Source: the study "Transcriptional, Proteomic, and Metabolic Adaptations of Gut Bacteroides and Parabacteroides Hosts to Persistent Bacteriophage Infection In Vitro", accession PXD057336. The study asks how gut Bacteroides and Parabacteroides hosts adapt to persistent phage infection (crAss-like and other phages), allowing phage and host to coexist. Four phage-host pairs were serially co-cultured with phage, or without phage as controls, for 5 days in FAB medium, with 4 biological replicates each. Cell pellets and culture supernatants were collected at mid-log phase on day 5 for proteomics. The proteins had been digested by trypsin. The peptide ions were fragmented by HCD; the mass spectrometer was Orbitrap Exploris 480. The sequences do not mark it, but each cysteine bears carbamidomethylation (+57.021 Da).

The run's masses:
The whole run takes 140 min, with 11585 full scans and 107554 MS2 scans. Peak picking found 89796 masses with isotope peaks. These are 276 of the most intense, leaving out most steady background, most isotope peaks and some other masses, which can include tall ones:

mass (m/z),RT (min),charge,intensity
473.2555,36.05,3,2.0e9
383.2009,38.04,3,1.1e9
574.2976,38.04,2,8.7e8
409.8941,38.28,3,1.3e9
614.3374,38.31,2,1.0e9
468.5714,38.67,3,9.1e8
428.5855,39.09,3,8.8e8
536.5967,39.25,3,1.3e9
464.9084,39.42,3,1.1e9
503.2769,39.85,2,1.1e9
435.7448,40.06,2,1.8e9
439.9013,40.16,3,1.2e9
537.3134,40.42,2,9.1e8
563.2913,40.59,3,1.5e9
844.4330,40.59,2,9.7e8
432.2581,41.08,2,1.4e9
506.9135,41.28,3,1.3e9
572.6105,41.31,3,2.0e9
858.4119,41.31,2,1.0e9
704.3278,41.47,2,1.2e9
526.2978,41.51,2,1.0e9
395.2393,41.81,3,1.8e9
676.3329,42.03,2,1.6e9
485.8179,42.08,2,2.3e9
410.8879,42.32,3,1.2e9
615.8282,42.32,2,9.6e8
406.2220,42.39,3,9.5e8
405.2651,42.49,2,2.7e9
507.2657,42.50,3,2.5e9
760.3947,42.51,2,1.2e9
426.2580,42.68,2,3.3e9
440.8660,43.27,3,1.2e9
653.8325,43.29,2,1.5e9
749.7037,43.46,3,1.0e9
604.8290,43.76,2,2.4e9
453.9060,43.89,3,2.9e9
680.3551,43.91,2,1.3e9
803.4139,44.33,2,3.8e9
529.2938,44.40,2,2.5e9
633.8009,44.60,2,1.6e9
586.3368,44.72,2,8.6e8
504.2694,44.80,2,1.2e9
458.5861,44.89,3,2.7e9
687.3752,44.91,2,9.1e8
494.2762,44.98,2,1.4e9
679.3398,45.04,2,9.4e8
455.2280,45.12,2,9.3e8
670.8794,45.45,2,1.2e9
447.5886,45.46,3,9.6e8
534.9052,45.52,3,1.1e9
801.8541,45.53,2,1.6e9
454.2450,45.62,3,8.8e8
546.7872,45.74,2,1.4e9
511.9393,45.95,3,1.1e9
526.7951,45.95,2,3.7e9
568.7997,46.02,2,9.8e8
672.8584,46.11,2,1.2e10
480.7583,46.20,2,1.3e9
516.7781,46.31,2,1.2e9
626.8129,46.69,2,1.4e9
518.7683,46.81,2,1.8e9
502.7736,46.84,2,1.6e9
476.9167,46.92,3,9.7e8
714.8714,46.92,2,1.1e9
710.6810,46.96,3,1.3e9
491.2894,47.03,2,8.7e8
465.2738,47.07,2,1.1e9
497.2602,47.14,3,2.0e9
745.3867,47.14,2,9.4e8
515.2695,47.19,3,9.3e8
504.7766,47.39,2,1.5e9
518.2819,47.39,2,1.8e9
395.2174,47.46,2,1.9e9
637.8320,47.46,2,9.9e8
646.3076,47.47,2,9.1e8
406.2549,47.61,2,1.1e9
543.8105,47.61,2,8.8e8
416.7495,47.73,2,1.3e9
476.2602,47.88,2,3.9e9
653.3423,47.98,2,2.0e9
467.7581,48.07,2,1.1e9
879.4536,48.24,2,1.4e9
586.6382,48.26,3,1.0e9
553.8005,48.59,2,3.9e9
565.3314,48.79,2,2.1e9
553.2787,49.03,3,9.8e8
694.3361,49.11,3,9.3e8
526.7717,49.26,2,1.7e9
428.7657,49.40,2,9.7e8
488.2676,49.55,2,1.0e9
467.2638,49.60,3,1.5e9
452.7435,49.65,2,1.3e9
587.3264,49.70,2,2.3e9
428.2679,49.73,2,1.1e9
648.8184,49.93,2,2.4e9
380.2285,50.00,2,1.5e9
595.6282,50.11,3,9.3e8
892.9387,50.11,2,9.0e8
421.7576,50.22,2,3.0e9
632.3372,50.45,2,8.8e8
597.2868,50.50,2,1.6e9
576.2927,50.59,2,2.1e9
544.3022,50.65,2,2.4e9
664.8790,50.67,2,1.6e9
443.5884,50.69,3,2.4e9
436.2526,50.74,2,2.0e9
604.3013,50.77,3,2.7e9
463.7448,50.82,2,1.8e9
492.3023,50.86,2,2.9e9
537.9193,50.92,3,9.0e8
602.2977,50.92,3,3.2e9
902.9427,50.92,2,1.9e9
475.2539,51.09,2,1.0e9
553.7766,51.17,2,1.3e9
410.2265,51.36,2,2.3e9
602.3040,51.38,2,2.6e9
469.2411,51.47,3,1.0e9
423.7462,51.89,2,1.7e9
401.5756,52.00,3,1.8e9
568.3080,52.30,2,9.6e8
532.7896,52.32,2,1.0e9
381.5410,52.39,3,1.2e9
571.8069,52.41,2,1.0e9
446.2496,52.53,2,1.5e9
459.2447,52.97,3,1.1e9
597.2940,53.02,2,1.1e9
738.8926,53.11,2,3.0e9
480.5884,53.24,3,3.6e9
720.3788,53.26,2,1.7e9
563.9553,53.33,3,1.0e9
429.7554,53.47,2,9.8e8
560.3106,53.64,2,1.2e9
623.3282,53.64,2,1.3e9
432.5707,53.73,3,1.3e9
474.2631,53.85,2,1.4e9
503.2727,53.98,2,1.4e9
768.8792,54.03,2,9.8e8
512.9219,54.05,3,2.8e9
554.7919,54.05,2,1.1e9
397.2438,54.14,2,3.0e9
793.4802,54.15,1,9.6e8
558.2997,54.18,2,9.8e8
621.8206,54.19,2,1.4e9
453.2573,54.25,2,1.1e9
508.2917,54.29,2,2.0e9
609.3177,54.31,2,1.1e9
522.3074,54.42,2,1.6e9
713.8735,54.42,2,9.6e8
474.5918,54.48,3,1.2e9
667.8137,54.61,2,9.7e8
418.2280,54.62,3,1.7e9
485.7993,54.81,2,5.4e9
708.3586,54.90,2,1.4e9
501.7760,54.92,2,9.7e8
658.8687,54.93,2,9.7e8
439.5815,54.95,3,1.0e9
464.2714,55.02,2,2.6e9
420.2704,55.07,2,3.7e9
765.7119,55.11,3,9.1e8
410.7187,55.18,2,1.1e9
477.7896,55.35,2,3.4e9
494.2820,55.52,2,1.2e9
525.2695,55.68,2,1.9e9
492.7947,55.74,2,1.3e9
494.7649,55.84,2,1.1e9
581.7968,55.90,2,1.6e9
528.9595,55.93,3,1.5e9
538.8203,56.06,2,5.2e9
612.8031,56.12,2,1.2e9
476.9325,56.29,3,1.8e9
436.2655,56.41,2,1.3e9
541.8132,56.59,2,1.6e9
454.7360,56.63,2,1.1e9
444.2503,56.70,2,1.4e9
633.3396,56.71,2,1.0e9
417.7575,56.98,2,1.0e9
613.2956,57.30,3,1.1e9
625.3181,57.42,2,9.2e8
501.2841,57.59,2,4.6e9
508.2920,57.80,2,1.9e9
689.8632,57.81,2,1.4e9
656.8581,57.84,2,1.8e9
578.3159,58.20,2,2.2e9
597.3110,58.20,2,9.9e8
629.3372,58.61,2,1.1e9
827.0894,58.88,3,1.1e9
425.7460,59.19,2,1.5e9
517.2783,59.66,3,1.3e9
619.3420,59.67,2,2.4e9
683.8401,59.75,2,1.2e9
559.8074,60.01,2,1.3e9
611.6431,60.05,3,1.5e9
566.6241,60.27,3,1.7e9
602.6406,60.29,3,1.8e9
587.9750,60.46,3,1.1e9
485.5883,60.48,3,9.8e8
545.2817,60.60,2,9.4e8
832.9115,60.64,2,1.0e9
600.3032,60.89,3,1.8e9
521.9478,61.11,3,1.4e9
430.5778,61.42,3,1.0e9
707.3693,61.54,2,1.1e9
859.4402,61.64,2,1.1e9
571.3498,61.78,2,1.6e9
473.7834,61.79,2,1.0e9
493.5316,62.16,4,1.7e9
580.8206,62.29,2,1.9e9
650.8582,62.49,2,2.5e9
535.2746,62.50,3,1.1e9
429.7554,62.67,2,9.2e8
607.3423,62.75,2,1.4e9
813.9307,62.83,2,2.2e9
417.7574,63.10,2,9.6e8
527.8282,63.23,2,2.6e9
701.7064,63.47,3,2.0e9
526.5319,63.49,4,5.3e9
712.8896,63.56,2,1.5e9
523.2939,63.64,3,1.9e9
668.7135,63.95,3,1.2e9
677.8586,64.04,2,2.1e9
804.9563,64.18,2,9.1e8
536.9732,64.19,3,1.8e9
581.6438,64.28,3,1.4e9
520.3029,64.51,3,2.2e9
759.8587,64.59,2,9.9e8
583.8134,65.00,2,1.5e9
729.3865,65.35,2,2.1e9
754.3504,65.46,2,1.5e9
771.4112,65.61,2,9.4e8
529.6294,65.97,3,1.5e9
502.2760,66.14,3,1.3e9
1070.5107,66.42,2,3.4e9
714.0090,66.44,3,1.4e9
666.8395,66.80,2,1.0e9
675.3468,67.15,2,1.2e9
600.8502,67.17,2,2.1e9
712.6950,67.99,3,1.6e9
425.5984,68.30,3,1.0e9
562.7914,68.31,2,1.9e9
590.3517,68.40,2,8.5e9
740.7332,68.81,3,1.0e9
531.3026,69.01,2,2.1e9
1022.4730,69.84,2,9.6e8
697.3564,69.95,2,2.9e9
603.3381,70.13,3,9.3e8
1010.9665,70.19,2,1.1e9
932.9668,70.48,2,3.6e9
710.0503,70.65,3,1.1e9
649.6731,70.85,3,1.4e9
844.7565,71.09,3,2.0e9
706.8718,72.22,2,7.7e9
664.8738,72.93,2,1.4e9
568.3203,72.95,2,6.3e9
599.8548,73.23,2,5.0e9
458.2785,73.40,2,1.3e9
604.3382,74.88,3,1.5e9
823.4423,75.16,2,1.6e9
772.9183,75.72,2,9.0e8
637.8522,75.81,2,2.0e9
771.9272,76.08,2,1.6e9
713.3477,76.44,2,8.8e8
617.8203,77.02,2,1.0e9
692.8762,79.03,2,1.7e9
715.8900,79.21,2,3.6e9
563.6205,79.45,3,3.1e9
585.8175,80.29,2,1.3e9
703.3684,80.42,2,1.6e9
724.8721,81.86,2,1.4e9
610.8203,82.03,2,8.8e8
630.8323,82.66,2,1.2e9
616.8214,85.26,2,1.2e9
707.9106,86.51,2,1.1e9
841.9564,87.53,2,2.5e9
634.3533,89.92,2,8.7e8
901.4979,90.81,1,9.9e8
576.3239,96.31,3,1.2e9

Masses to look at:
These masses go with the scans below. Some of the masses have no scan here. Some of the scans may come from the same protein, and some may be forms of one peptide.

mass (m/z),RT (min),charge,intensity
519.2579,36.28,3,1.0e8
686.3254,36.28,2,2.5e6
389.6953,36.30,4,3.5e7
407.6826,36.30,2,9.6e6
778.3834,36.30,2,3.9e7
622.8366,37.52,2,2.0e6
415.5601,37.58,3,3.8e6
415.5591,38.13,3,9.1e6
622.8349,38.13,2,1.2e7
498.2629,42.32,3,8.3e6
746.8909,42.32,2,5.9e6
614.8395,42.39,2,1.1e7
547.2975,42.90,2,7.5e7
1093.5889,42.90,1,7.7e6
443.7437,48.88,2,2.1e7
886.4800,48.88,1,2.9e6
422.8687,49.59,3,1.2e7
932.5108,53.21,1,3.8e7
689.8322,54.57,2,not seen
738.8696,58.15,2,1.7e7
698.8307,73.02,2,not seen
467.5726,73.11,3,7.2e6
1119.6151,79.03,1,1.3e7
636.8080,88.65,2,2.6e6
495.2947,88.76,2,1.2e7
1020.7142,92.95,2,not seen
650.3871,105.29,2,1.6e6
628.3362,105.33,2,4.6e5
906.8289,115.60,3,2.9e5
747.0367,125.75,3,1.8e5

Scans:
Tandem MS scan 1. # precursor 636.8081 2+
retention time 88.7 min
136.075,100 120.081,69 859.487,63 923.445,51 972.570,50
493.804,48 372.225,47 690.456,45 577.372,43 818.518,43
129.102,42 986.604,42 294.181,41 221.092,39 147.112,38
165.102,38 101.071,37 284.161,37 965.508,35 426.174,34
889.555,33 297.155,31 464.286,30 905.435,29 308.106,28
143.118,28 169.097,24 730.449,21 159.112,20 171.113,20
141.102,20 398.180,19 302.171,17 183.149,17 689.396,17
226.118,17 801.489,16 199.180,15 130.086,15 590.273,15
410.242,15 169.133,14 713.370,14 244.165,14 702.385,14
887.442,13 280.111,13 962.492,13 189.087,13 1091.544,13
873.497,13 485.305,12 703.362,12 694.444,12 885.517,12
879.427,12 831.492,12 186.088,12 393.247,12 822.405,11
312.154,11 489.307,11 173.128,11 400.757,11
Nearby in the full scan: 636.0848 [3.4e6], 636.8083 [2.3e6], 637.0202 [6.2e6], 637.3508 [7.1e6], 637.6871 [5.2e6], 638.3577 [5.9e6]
Candidate sequences:
  FCFEGFLPQK: 99%
Interpreted peaks: immonium Q (101.071), immonium F (120.081), y1-H2O (129.102), y1-NH3 (130.086), y1 (147.112), a2 (280.111), b2 (308.106), y3 (372.225), y4 (485.305), y6 (689.396), y8 (965.508)
Probably mixed in: YGLGSKDTTPAQIIAVFK (3+), giving b2 (221.092), y2 (294.181), y3 (393.247), y4 (464.286), y5 (577.372), y6 (690.456), y7 (818.518), y8 (889.555), b9 (923.445), y9 (986.604)

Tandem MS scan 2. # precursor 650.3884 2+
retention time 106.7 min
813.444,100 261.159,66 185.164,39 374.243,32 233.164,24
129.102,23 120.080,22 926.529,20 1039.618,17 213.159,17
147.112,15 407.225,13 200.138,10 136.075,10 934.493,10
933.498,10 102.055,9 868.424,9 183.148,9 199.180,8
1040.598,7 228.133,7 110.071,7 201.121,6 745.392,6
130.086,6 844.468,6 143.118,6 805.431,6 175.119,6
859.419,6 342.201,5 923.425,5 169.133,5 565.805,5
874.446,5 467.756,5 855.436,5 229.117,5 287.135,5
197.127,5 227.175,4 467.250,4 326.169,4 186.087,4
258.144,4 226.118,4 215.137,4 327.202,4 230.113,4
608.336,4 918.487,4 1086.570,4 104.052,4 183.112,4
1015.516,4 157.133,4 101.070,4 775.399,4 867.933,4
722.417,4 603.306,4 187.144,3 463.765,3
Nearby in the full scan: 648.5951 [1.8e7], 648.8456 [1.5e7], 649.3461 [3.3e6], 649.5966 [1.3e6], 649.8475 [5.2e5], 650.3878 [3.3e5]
Candidate sequences:
  IFIIPIEDAIR: 99%
Interpreted peaks: immonium E (102.055), immonium F (120.080), y1 (175.119), int(II-CO) (199.180), int(II) (227.175), a2 (233.164), b2 (261.159), b3 (374.243), y7(2+) (407.225), y8(2+) (463.765), y5 (603.306), y7 (813.444), y8 (926.529), y9 (1039.618)

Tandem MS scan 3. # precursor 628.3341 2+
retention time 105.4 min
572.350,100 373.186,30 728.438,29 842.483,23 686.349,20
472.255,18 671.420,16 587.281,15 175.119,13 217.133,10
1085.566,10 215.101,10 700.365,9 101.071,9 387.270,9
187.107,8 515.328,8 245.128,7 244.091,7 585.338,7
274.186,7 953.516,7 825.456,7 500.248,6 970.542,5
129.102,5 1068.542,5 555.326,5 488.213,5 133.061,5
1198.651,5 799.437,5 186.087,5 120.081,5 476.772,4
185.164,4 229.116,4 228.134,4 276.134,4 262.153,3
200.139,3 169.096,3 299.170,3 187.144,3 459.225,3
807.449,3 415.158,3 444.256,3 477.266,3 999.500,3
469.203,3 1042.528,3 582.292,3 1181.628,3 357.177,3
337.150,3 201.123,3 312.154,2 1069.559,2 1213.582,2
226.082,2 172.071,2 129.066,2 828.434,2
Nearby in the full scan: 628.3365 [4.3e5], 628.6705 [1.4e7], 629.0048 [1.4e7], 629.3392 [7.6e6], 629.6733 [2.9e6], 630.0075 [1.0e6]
Candidate sequences: unassigned
A peptide near this m/z would explain some peaks: VDPFQVLDQNGVGQLVR (3+), giving y1 (175.119), b2 (215.101), y2 (274.186), b3 (312.154), y3 (387.270), b4 (459.225), y4 (515.328), y5 (572.350), b5 (587.281), y6 (671.420), b6 (686.349), y7 (728.438), b7 (799.437), y8 (842.483), y9 (970.542), y10 (1085.566), y11 (1198.651), b11 (1213.582)

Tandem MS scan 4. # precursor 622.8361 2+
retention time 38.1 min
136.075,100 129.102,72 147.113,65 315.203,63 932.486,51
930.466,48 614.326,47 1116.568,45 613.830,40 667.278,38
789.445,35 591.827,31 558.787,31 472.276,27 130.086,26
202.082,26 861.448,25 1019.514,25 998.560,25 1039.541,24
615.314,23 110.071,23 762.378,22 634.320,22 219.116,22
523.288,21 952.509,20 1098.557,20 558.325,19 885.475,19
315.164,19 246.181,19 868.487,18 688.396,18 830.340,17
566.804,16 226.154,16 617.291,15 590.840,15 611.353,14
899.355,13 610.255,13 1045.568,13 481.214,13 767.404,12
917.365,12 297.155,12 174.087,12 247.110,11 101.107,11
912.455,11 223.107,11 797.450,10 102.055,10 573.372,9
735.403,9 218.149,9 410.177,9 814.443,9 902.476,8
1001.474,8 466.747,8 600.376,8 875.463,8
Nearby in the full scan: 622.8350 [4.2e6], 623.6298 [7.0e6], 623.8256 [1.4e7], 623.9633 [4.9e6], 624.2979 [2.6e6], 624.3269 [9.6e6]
Candidate sequences:
  M(ox)VLATRPPESK: 90%
Interpreted peaks: immonium K (101.107), immonium E (102.055), y1-H2O (129.102), y1-NH3 (130.086), y1 (147.113), a2 (219.116), b2 (247.110), p-CH4SO(2+) (590.840), p-H2O(2+) (613.830), p-NH3(2+) (614.326), y7 (814.443), y8 (885.475), y9 (998.560), b10 (1098.557)
Probably mixed in: NSLANM(ox)KPEVK (2+), giving b2 (202.082), y2 (246.181), b3 (315.164), y4 (472.276), y7 (861.448), y8 (932.486), b9 (1001.474), y9 (1045.568)

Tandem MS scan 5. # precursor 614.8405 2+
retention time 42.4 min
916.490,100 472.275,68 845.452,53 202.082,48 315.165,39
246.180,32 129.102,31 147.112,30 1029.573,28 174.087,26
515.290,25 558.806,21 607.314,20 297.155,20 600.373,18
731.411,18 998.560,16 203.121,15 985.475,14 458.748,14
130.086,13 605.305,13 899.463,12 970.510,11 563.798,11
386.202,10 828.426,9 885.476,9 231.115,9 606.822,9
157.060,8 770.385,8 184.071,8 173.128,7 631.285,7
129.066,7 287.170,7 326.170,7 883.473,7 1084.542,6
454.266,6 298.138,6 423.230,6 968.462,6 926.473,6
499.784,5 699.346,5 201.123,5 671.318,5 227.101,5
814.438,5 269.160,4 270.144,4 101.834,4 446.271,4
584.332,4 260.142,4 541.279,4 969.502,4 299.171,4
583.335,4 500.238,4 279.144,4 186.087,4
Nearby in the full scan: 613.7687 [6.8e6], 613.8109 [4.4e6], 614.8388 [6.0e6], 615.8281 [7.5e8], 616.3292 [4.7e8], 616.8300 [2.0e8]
Relative to scan 4, the neutral mass is about 15.99 Da lighter. Recurring here: scan 4's y1, y7, y8 and y9. Moved by the same mass: scan 4's b2 to 231.115.
Candidate sequences:
  MVLATRPPESK: 90%
Interpreted peaks: y1-H2O (129.102), y1-NH3 (130.086), y1 (147.112), a2 (203.121), b2 (231.115), y5-H2O(2+) (270.144), y9(2+) (499.784), y7 (814.438), y8 (885.476), y9 (998.560)
Probably mixed in: NSLANMKPEVK (2+), giving b2 (202.082), y2 (246.180), b3 (315.165), b4 (386.202), y4 (472.275), y5 (600.373), b6 (631.285), y6 (731.411), y7 (845.452), y8 (916.490), b9 (985.475), y9 (1029.573), b10 (1084.542)

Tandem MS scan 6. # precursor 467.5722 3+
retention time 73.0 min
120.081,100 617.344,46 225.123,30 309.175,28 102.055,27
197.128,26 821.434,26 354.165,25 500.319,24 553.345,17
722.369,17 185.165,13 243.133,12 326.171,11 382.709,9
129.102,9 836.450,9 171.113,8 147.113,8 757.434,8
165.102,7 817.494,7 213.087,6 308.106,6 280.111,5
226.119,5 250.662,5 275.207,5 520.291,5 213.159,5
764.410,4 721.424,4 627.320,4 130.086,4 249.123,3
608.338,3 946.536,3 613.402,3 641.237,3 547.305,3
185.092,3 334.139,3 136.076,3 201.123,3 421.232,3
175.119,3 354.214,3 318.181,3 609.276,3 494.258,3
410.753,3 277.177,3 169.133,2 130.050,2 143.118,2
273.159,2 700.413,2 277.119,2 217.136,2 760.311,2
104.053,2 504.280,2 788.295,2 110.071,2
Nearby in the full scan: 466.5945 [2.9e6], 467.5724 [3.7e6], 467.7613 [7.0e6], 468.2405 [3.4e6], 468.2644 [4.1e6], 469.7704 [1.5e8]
Relative to scan 1, the neutral mass is about 128.09 Da heavier. Shared peaks include that scan's b2 and y1. Shifted by that mass: scan 1's y3 to 500.319 (y4 here), y4 to 613.402 (y5 here), y6 to 817.494 (y7 here).
Candidate sequences:
  FCFEGFLPQKK: 99%
Interpreted peaks: immonium E (102.055), immonium F (120.081), y1-H2O (129.102), y1-NH3 (130.086), y1 (147.113), y4(2+) (250.662), y2 (275.207), a2 (280.111), b2 (308.106), int(GFL) (318.181), int(FEG) (334.139), int(PQK) (354.214), y4 (500.319), y9(2+) (547.305), y5 (613.402), y10(2+) (627.320), b5 (641.237), y7 (817.494), y8 (946.536)

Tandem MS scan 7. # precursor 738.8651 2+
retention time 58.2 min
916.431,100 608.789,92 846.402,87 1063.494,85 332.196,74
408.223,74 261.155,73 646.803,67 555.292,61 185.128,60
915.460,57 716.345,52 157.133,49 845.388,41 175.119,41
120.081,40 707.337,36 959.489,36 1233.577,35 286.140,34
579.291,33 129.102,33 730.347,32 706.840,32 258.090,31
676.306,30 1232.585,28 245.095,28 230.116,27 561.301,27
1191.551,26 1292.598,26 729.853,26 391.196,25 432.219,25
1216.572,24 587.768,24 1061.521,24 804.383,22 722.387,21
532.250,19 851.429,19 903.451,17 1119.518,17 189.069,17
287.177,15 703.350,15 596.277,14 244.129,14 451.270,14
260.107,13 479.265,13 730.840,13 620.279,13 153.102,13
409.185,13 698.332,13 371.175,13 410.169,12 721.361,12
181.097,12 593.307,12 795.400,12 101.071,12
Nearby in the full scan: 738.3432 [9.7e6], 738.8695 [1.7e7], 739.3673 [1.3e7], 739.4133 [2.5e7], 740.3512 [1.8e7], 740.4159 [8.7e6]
Candidate sequences:
  ALTQFAEHFGAER: 99%
Interpreted peaks: immonium Q (101.071), immonium F (120.081), a2 (157.133), y1 (175.119), b2 (185.128), y4 (432.219), y9(2+) (532.250), b5 (561.301), y5 (579.291), y10-NH3(2+) (587.768), y10(2+) (596.277), y11(2+) (646.803), y6-H2O (698.332), y12(2+) (703.350), y6 (716.345), p-H2O(2+) (729.853), p-NH3(2+) (730.347), y7 (845.388), y8 (916.431), y9 (1063.494), y10 (1191.551), y11 (1292.598)
Probably mixed in: MGAPCIGINDSGGAR (2+), giving b2 (189.069), b3 (260.107), y9 (846.402), y10 (959.489), y11 (1119.518), y12 (1216.572)

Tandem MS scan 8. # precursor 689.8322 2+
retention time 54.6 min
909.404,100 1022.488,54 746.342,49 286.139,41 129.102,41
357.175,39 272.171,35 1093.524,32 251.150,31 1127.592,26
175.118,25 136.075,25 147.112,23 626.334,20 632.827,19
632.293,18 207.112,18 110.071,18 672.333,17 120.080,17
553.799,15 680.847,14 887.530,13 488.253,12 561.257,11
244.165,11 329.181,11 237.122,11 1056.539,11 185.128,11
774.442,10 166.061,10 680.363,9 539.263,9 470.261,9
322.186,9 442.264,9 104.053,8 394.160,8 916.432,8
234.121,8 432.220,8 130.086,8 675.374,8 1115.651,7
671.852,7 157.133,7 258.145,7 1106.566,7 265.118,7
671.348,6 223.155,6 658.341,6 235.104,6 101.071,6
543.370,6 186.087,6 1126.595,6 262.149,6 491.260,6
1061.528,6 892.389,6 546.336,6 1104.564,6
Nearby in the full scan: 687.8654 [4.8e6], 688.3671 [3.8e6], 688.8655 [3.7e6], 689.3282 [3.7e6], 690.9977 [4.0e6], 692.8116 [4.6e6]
Candidate sequences:
  GDIALYNAEQER: 99%
Interpreted peaks: immonium Q (101.071), immonium Y (136.075), int(IA-CO) (157.133), y1 (175.118), int(IA) (185.128), int(NA) (186.087), a3 (258.145), b3 (286.139), a4 (329.181), b4 (357.175), y3 (432.220), a5 (442.264), b5 (470.261), y4 (561.257), y5 (632.293), y6 (746.342), y7 (909.404), y8 (1022.488), y9 (1093.524)

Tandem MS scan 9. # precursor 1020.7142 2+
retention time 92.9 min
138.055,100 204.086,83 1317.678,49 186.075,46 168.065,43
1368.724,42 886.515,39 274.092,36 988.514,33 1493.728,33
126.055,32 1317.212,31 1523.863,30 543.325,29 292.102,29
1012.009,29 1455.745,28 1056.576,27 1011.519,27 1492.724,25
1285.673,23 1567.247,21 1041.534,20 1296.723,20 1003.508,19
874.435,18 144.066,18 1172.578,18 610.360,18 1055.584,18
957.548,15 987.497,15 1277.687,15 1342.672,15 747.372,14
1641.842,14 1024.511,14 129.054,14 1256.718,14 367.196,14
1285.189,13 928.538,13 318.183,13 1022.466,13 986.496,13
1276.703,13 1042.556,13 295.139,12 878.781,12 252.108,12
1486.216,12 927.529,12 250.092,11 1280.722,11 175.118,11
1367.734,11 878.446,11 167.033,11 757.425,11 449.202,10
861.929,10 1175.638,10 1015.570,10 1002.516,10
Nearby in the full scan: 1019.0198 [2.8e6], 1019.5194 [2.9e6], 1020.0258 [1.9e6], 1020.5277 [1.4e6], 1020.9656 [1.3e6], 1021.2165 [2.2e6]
Candidate sequences: unassigned

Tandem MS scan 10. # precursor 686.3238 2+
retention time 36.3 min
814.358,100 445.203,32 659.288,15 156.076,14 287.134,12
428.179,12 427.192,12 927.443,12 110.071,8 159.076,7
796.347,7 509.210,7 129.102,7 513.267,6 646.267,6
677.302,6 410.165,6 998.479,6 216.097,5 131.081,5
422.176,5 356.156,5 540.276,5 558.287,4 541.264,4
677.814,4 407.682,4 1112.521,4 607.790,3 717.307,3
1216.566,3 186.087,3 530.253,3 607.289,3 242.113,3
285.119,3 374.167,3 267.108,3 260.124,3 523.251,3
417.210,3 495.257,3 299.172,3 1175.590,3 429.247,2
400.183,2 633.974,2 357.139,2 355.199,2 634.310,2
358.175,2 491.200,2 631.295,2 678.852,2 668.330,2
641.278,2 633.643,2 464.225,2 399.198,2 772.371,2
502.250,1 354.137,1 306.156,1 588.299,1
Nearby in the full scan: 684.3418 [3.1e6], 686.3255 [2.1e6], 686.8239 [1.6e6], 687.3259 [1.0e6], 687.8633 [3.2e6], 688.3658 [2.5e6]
Candidate sequences:
  SATNAIPAHSHEH: 99%
Interpreted peaks: immonium H (110.071), a2 (131.081), y1 (156.076), b2 (159.076), int(NA) (186.087), int(TN) (216.097), b3-H2O (242.113), b3 (260.124), y2-H2O (267.108), y2 (285.119), int(ATN) (287.134), int(NAI) (299.172), int(PAH) (306.156), int(SHE) (354.137), b4-H2O (356.156), b4-NH3 (357.139), b4 (374.167), y7(2+) (407.682), a5 (417.210), y3 (422.176), b5-H2O (427.192), b5-NH3 (428.179), b5 (445.203), y8(2+) (464.225), y4-H2O (491.200), y4 (509.210), b6-H2O (540.276), b6-NH3 (541.264), b6 (558.287), y11(2+) (607.289), y11(2+) iso1 (607.790), y5 (646.267), int(PAHSHE) (659.288), p-NH3(2+) (677.814), y6 (717.307), y7-H2O (796.347), y7 (814.358), y8 (927.443), y9 (998.479), y10 (1112.521), b12 (1216.566)

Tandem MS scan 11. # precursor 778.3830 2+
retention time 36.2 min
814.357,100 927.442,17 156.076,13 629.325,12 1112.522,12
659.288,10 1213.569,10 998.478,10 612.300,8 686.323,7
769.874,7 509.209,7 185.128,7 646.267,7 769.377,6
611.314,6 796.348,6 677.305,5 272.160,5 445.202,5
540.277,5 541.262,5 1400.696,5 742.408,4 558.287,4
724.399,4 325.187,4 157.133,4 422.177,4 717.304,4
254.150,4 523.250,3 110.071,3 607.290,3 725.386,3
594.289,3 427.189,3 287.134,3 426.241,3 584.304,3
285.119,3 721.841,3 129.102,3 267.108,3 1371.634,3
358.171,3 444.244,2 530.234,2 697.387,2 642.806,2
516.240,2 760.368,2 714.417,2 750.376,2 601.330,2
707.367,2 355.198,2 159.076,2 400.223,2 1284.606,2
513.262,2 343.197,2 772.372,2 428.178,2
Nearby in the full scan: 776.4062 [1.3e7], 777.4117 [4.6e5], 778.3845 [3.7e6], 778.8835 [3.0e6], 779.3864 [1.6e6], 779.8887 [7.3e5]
Against scan 10, the neutral mass is about 184.12 Da heavier. The two peak together, so the shorter may have broken off the longer in the ion source. The peaks in common include that scan's y4, y5, y6, y7, y8, y9, y10 and y11(2+). Moved by the same mass: that scan's b2 to 343.197 (b4 here), b3 to 444.244 (b5 here), b4 to 558.287 (b6 here), b5 to 629.325 (b7 here), b6 to 742.408 (b8 here).
Candidate sequences:
  LASATNAIPAHSHEH: 99%
Interpreted peaks: immonium H (110.071), y1 (156.076), a2 (157.133), int(AS) (159.076), b2 (185.128), b3-H2O (254.150), y2-H2O (267.108), b3 (272.160), y2 (285.119), int(ATN) (287.134), b4-H2O (325.187), b4 (343.197), int(ATNA) (358.171), y3 (422.177), b5 (444.244), y4 (509.209), b6-H2O (540.277), b6-NH3 (541.262), b6 (558.287), a7 (601.330), y11(2+) (607.290), b7-H2O (611.314), b7-NH3 (612.300), b7 (629.325), y12(2+) (642.806), y5 (646.267), int(PAHSHE) (659.288), y13(2+) (686.323), a8 (714.417), y6 (717.304), y14(2+) (721.841), b8-H2O (724.399), b8-NH3 (725.386), b8 (742.408), p-H2O(2+) (769.377), p-NH3(2+) (769.874), y7-H2O (796.348), y7 (814.357), y8 (927.442), y9 (998.478), y10 (1112.522), y11 (1213.569), y12 (1284.606), y13 (1371.634), b14 (1400.696)

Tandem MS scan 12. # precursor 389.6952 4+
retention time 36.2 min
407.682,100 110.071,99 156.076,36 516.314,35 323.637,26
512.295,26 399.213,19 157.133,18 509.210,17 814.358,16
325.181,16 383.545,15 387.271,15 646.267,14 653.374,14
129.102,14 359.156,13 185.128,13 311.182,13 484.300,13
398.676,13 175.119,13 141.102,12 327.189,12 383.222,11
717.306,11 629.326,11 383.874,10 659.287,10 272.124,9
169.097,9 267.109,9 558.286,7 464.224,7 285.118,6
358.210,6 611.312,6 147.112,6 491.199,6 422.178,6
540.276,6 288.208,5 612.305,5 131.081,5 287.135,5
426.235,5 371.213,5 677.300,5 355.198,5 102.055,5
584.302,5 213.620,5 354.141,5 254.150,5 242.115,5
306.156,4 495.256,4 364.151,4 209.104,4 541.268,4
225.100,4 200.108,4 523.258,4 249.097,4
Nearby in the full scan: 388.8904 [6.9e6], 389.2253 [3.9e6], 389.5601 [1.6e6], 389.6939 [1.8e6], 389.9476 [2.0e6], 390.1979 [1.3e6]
The same neutral mass as scan 11, at another charge and at about the same time. Shared peaks include that scan's b7, y1, y2, y3, y4, y5, y6 and y7.
Candidate sequences:
  LASATNAIPAHSHEH: 99%
Interpreted peaks: immonium E (102.055), immonium H (110.071), int(PA-CO) (141.102), y1 (156.076), a2 (157.133), int(PA) (169.097), b2 (185.128), int(AH) (209.104), int(HS) (225.100), b3-H2O (254.150), y2-H2O (267.109), y7(3+) (272.124), y2 (285.118), int(ATN) (287.135), int(PAH) (306.156), y5(2+) (323.637), int(SHE) (354.141), y6(2+) (359.156), y7-H2O(2+) (398.676), y7(2+) (407.682), y3 (422.178), b5-H2O (426.235), y8(2+) (464.224), y4-H2O (491.199), y4 (509.210), b6-H2O (540.276), b6 (558.286), b7-H2O (611.312), b7 (629.326), y5 (646.267), int(PAHSHE) (659.287), y6 (717.306), y7 (814.358)
Probably mixed in: RNQLHEVIR (3+), giving y1 (175.119), y3 (387.271), b4 (512.295), y4 (516.314), y5 (653.374)

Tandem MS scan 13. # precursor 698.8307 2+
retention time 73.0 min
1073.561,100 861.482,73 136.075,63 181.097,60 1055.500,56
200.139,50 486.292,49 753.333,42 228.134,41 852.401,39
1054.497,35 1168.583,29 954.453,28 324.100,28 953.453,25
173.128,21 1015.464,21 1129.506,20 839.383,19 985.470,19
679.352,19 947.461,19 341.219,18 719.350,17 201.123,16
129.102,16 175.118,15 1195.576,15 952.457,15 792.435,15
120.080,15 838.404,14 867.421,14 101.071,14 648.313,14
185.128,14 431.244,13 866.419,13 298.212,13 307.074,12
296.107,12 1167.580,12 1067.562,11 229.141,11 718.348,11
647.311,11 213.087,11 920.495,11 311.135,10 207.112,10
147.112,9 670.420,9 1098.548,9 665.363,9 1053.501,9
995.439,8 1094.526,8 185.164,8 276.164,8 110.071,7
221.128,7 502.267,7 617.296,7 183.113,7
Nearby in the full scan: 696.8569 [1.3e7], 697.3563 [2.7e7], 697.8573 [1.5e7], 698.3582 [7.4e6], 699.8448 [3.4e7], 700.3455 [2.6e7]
Candidate sequences:
  YCPDPVLFETR: 99%
Interpreted peaks: immonium F (120.080), immonium Y (136.075), y1 (175.118), y2 (276.164), a2 (296.107), b2 (324.100), y7(2+) (431.244), y10(2+) (617.296), y5 (665.363), y7 (861.482), y9 (1073.561)
Probably mixed in: NLLTSFAGESQAR (2+), giving b2 (228.134), b3 (341.219), y6 (647.311), y7 (718.348), y10 (1053.501)

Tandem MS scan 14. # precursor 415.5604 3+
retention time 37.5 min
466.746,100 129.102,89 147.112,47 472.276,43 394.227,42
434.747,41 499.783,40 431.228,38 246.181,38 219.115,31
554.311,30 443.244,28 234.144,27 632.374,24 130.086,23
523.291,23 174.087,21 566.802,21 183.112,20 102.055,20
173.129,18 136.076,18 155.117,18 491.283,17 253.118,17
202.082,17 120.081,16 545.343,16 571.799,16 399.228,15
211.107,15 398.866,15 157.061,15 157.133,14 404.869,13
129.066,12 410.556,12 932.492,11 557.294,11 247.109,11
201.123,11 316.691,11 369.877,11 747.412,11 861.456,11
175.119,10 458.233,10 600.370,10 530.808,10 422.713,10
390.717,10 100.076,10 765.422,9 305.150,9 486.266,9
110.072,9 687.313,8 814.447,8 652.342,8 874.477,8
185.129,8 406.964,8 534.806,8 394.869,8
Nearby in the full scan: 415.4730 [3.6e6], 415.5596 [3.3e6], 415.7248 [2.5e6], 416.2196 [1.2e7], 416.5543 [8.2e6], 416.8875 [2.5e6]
The same neutral mass as scan 4, at another charge. The peaks in common include that scan's b2, y1 and y7.
Candidate sequences:
  M(ox)VLATRPPESK: 99%
Interpreted peaks: immonium E (102.055), y1-H2O (129.102), y1-NH3 (130.086), y1 (147.112), b2-CH4SO (183.112), a2 (219.115), y2 (234.144), b2 (247.109), p-CH4SO(3+) (394.227), b4 (431.228), y8(2+) (443.244), y9(2+) (499.783), y5 (557.294), y7 (814.447)

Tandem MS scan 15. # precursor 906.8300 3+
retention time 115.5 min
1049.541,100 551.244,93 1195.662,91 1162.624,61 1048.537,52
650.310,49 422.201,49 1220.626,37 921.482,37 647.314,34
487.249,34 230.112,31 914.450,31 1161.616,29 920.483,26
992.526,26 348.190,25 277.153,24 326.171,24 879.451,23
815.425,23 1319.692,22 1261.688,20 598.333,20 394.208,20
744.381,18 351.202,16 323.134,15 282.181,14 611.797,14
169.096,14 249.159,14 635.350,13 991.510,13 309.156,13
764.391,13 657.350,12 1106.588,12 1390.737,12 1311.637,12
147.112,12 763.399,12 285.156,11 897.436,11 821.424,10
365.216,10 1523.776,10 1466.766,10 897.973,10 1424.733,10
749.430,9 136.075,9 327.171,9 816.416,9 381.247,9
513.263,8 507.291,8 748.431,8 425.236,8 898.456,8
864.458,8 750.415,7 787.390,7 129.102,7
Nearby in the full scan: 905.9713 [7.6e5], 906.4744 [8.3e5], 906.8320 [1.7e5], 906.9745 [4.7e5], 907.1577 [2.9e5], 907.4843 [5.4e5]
Candidate sequences:
  NGIEVQCLPGATALVPALVASGLPNEK: 90%
Interpreted peaks: y1-H2O (129.102), y1 (147.112), int(GAT) (230.112), int(PAL) (282.181), b3 (285.156), int(ALVP) (381.247), y4 (487.249), b5 (513.263), y12(2+) (598.333), y6 (657.350), y7 (744.381), y8 (815.425), b8 (914.450), y12 (1195.662), b13 (1311.637), b14 (1424.733), b15 (1523.776)

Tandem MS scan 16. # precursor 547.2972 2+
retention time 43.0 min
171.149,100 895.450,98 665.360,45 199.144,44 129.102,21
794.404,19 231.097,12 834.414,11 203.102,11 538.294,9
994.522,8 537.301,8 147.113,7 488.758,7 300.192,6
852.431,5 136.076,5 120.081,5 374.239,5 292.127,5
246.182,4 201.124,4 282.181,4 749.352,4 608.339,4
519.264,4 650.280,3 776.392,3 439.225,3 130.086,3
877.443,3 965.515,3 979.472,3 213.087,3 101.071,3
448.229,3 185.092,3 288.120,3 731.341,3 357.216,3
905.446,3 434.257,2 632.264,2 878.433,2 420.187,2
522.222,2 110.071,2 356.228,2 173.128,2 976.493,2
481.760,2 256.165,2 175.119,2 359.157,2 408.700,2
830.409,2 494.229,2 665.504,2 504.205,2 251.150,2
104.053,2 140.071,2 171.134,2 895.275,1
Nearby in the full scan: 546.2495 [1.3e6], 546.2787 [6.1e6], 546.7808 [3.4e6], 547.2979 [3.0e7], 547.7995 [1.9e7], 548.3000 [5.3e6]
Candidate sequences:
  VVTEGAYQVK: 99%
Interpreted peaks: immonium Q (101.071), y1-H2O (129.102), y1-NH3 (130.086), immonium Y (136.076), y1 (147.113), a2 (171.149), int(VT-CO) (173.128), b2 (199.144), int(VT) (201.124), int(TE-CO) (203.102), int(TE-H2O) (213.087), int(TE) (231.097), y2 (246.182), b3-H2O (282.181), int(TEG) (288.120), int(YQ) (292.127), b3 (300.192), y3-H2O (356.228), y3-NH3 (357.216), int(TEGA) (359.157), y3 (374.239), int(GAYQ) (420.187), y8-H2O(2+) (439.225), y8(2+) (448.229), y9-H2O(2+) (488.758), y4 (537.301), p-H2O(2+) (538.294), y5 (608.339), y6 (665.360), y7-H2O (776.392), y7 (794.404), b8-H2O (830.409), y8-H2O (877.443), y8 (895.450), y9 (994.522)

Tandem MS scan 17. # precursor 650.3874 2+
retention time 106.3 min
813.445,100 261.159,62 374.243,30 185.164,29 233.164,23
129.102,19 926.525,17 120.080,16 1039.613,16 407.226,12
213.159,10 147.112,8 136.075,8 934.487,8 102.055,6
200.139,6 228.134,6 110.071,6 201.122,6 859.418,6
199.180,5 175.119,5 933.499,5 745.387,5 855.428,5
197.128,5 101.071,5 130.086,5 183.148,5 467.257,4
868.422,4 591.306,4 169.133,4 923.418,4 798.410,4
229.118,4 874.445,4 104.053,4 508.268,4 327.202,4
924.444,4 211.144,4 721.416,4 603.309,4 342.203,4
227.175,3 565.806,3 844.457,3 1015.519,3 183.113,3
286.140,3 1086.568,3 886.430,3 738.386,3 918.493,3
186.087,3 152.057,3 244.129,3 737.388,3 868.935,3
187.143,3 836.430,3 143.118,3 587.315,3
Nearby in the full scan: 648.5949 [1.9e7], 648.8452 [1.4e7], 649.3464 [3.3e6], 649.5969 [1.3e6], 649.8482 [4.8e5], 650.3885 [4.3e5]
Same precursor as scan 2 and at about the same time. Shared peaks include scan 2's b2, b3, y1, y5, y7, y7(2+), y8 and y9.
Candidate sequences:
  IFIIPIEDAIR: 99%
Interpreted peaks: immonium E (102.055), immonium F (120.080), y1 (175.119), int(IP-CO) (183.148), int(II-CO) (199.180), int(IP) (211.144), int(II) (227.175), a2 (233.164), b2 (261.159), b3 (374.243), y7(2+) (407.226), y5 (603.309), y7 (813.445), y8 (926.525), y9 (1039.613)

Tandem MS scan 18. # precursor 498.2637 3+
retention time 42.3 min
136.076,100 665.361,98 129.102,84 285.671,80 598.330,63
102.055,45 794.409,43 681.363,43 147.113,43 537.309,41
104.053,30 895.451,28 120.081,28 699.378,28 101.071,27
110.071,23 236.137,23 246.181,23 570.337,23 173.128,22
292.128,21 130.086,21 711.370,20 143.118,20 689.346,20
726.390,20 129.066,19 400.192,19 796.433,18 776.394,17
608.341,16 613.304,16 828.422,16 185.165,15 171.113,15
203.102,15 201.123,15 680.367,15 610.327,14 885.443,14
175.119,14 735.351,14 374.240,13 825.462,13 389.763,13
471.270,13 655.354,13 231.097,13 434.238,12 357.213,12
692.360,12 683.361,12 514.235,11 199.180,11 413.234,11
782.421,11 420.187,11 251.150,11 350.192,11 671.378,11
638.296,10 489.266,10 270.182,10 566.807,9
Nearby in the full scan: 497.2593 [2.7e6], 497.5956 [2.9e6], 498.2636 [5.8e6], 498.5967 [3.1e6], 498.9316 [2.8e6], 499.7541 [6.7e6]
Against scan 16, this peptide measures about 399.19 Da heavier. Recurring here: scan 16's y1, y2, y3, y5, y6, y7 and y8. Shifted by that mass: that scan's b2 to 598.330 (b6 here), b3 to 699.378 (b7 here).
Candidate sequences:
  AGDRVVTEGAYQVK: 99%
Interpreted peaks: a2 (101.071), immonium E (102.055), b2 (129.066), y1-H2O (129.102), y1-NH3 (130.086), immonium Y (136.076), y1 (147.113), int(VT-CO) (173.128), int(VT) (201.123), int(TE-CO) (203.102), int(TE) (231.097), y2 (246.181), int(YQ) (292.128), b7(2+) (350.192), y3-NH3 (357.213), y3 (374.240), b4 (400.192), int(GAYQ) (420.187), a6 (570.337), b6 (598.330), y5 (608.341), y6 (665.361), b7-H2O (681.363), b7 (699.378), y13(2+) (711.370), y7-H2O (776.394), y7 (794.409), b8 (828.422), b9 (885.443), y8 (895.451)

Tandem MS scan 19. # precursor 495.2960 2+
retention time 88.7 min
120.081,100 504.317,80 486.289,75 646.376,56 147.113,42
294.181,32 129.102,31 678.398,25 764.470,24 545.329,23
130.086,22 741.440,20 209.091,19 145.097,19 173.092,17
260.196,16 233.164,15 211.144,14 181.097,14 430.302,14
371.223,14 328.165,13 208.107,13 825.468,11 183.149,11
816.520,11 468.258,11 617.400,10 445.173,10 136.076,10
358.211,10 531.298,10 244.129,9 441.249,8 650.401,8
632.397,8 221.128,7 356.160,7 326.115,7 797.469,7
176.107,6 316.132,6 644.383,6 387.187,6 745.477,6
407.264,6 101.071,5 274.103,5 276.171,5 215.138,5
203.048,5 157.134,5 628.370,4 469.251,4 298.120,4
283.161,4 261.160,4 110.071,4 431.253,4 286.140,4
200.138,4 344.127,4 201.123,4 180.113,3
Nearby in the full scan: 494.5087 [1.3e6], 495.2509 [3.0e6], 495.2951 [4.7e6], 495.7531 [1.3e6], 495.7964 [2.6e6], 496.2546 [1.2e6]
Candidate sequences:
  QPFLPLFK: 99%
Interpreted peaks: a1 (101.071), immonium F (120.081), y1-H2O (129.102), y1-NH3 (130.086), y1 (147.113), int(LP-CO) (183.149), b2-H2O (208.107), b2-NH3 (209.091), int(LP) (211.144), int(FL-CO) (233.164), int(FL) (261.160), y2-H2O (276.171), y2 (294.181), b3-NH3 (356.160), int(PFL) (358.211), y3 (407.264), b4-H2O (468.258), p-H2O(2+) (486.289), y4 (504.317), y5 (617.400), b6-H2O (678.398), y6 (764.470), b7-H2O (825.468)

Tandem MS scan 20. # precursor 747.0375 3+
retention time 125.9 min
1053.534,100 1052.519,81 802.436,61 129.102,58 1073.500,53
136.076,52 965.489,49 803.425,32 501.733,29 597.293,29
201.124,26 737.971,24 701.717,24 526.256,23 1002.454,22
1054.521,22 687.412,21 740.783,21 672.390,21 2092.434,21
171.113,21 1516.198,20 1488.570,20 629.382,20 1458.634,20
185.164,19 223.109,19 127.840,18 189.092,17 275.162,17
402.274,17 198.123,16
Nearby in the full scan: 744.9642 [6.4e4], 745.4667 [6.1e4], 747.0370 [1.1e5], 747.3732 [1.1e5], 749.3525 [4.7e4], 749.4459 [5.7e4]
Candidate sequences: unidentified
A peptide near this m/z would explain some peaks: MKAEEQVADAISYDDAVAALK (3+), giving y4 (402.274), y8 (802.436), y9 (965.489), b9 (1002.454), y10 (1052.519), b10 (1073.500)

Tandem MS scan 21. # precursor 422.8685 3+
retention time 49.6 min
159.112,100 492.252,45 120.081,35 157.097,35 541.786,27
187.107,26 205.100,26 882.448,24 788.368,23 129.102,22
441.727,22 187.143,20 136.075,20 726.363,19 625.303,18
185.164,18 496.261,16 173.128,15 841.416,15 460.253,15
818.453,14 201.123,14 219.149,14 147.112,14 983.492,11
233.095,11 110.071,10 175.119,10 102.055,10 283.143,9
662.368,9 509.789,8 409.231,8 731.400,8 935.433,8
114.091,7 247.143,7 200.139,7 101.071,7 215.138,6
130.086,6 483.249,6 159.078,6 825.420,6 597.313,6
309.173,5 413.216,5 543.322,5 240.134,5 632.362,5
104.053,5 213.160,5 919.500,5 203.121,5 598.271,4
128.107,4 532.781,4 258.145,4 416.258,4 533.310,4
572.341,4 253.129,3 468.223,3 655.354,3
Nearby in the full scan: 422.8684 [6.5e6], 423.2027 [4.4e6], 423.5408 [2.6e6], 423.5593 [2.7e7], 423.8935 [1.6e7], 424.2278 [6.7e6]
Candidate sequences:
  TMVFYESPHR: 99%
Interpreted peaks: immonium E (102.055), immonium M (104.053), immonium H (110.071), immonium F (120.081), immonium Y (136.075), y1 (175.119), a2 (205.100), b2 (233.095), y3 (409.231), y7(2+) (468.223), y4 (496.261), y5 (625.303), y6 (788.368), y7 (935.433)
Probably mixed in: SVVTGVEM(ox)FRK (3+), giving y1 (147.112), b2 (187.107), y4 (597.313), y5 (726.363), y7 (882.448), y8 (983.492)

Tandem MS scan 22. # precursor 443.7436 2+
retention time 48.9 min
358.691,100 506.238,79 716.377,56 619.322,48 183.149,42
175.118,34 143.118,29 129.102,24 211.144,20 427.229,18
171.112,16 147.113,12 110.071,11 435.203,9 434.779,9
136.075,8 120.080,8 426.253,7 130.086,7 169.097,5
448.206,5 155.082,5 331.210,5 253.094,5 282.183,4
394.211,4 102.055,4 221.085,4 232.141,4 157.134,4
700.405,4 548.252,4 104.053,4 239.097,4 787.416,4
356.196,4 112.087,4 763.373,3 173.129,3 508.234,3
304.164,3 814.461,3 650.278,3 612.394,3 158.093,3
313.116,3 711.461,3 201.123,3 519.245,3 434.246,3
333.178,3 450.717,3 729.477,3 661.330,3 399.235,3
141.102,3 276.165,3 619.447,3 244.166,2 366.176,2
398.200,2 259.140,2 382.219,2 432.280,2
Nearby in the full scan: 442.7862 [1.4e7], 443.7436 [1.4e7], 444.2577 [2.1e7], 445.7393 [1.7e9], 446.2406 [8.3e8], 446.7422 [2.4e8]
Candidate sequences:
  VAPLAMER: 99%
Interpreted peaks: immonium E (102.055), immonium M (104.053), immonium R-NH3 (112.087), int(AP-CO) (141.102), a2 (143.118), y1-NH3 (158.093), int(AP) (169.097), b2 (171.112), y1 (175.118), int(PL-CO) (183.149), int(PL) (211.144), int(APL) (282.183), y2 (304.164), y6(2+) (358.691), y7(2+) (394.211), y3 (435.203), y4 (506.238), y5 (619.322), y6 (716.377), y7 (787.416)

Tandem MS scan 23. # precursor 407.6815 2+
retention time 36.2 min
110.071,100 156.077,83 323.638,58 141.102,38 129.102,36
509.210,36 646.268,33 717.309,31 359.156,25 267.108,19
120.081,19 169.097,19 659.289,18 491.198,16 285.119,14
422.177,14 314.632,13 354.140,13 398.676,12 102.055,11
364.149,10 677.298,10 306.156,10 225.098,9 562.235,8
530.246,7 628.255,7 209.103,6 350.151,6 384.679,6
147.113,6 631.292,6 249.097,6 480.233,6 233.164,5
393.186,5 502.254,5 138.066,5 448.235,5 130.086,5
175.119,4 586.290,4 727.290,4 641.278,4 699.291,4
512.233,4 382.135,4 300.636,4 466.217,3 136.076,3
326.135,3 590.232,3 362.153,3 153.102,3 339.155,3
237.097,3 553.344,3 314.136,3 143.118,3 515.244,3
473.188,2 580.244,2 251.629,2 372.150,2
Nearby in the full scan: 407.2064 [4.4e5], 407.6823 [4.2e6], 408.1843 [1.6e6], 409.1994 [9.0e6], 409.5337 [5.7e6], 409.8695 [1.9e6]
Relative to scan 10, this peptide measures about 557.28 Da lighter. The two peak together, so the shorter may have broken off the longer in the ion source. Recurring here: that scan's y1, y2, y3, y4, y5 and y6. Shifted by that mass: that scan's b12 to 659.289 (b6 here).
Candidate sequences:
  PAHSHEH: 99%
Interpreted peaks: immonium E (102.055), immonium H (110.071), y1-H2O (138.066), a2 (141.102), y1 (156.077), b2 (169.097), int(AH) (209.103), int(HS) (225.098), y2-H2O (267.108), y2 (285.119), b3 (306.156), y5-H2O(2+) (314.632), y5(2+) (323.638), y6-H2O(2+) (350.151), int(SHE) (354.140), y6(2+) (359.156), b4 (393.186), p-H2O(2+) (398.676), y3 (422.177), y4-H2O (491.198), a5 (502.254), y4 (509.210), b5-H2O (512.233), b5 (530.246), y5-H2O (628.255), a6 (631.292), b6-H2O (641.278), y5 (646.268), b6 (659.289), y6-H2O (699.291), y6 (717.309)

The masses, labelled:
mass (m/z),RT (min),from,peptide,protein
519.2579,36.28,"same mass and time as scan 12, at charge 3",LASATNAIPAHSHEH,Efflux RND transporter periplasmic adaptor subunit (A0A412YDB7)
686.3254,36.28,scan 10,SATNAIPAHSHEH,Efflux RND transporter periplasmic adaptor subunit (A0A412YDB7)
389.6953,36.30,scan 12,LASATNAIPAHSHEH,Efflux RND transporter periplasmic adaptor subunit (A0A412YDB7)
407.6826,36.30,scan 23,PAHSHEH,Efflux RND transporter periplasmic adaptor subunit (A0A412YDB7)
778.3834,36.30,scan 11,LASATNAIPAHSHEH,Efflux RND transporter periplasmic adaptor subunit (A0A412YDB7)
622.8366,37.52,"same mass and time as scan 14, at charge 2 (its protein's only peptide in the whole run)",M(ox)VLATRPPESK,Colicin uptake protein TolR (A0A6N2XGI1) (rests on one peptide)
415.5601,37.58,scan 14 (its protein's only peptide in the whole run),M(ox)VLATRPPESK,Colicin uptake protein TolR (A0A6N2XGI1) (rests on one peptide)
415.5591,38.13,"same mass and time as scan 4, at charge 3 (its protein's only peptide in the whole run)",M(ox)VLATRPPESK,Colicin uptake protein TolR (A0A6N2XGI1) (rests on one peptide)
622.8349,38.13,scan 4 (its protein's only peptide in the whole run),M(ox)VLATRPPESK,Colicin uptake protein TolR (A0A6N2XGI1) (rests on one peptide)
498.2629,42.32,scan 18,AGDRVVTEGAYQVK,Efflux RND transporter periplasmic adaptor subunit (A0A412YDB7)
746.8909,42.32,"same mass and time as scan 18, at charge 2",AGDRVVTEGAYQVK,Efflux RND transporter periplasmic adaptor subunit (A0A412YDB7)
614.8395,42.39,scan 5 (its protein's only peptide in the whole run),MVLATRPPESK,Colicin uptake protein TolR (A0A6N2XGI1) (rests on one peptide)
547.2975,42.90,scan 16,VVTEGAYQVK,Efflux RND transporter periplasmic adaptor subunit (A0A412YDB7)
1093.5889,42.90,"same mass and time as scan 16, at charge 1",VVTEGAYQVK,Efflux RND transporter periplasmic adaptor subunit (A0A412YDB7)
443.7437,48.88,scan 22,VAPLAMER,4Fe-4S binding domain protein (A0A139KM40)
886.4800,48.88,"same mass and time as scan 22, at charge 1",VAPLAMER,4Fe-4S binding domain protein (A0A139KM40)
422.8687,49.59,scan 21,TMVFYESPHR,rsmI
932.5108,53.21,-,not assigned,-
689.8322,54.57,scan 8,GDIALYNAEQER,Transcriptional regulator (A0A3E4L0K3)
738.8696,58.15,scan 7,ALTQFAEHFGAER,rsmI
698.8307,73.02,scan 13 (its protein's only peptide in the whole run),YCPDPVLFETR,dtpD (rests on one peptide)
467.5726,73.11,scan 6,FCFEGFLPQKK,rsmI
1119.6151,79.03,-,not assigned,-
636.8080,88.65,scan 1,FCFEGFLPQK,rsmI
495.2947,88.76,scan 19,QPFLPLFK,4Fe-4S binding domain protein (A0A139KM40)
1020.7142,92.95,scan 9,not assigned,-
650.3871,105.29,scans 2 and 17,IFIIPIEDAIR,Transcriptional regulator (A0A3E4L0K3)
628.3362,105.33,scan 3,not assigned,-
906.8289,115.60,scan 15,NGIEVQCLPGATALVPALVASGLPNEK,rsmI
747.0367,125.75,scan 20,not assigned,-

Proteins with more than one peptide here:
- Scans 1, 6, 7, 15 and 21: 5 peptides of Ribosomal RNA small subunit methyltransferase I (rsmI, A0A3E4KSW9, Bacteroides intestinalis). These scans cover residues 102-139, 154-163 and 167-179 of its 224 residues.
- Scans 2, 8 and 17: 2 peptides of Transcriptional regulator (DWX27_05880, A0A3E4L0K3, Bacteroides intestinalis). These scans cover residues 90-100 and 107-118 of its 118 residues.
- Scans 10, 11, 12, 16, 18 and 23: 5 peptides of Efflux RND transporter periplasmic adaptor subunit (DWW10_07390, A0A412YDB7, Bacteroides intestinalis). These scans cover residues 385-413 of its 413 residues.
- Scans 19 and 22: 2 peptides of 4Fe-4S binding domain protein (HMPREF2531_05590, A0A139KM40, Bacteroides intestinalis). These scans cover residues 157-164 and 269-276 of its 369 residues.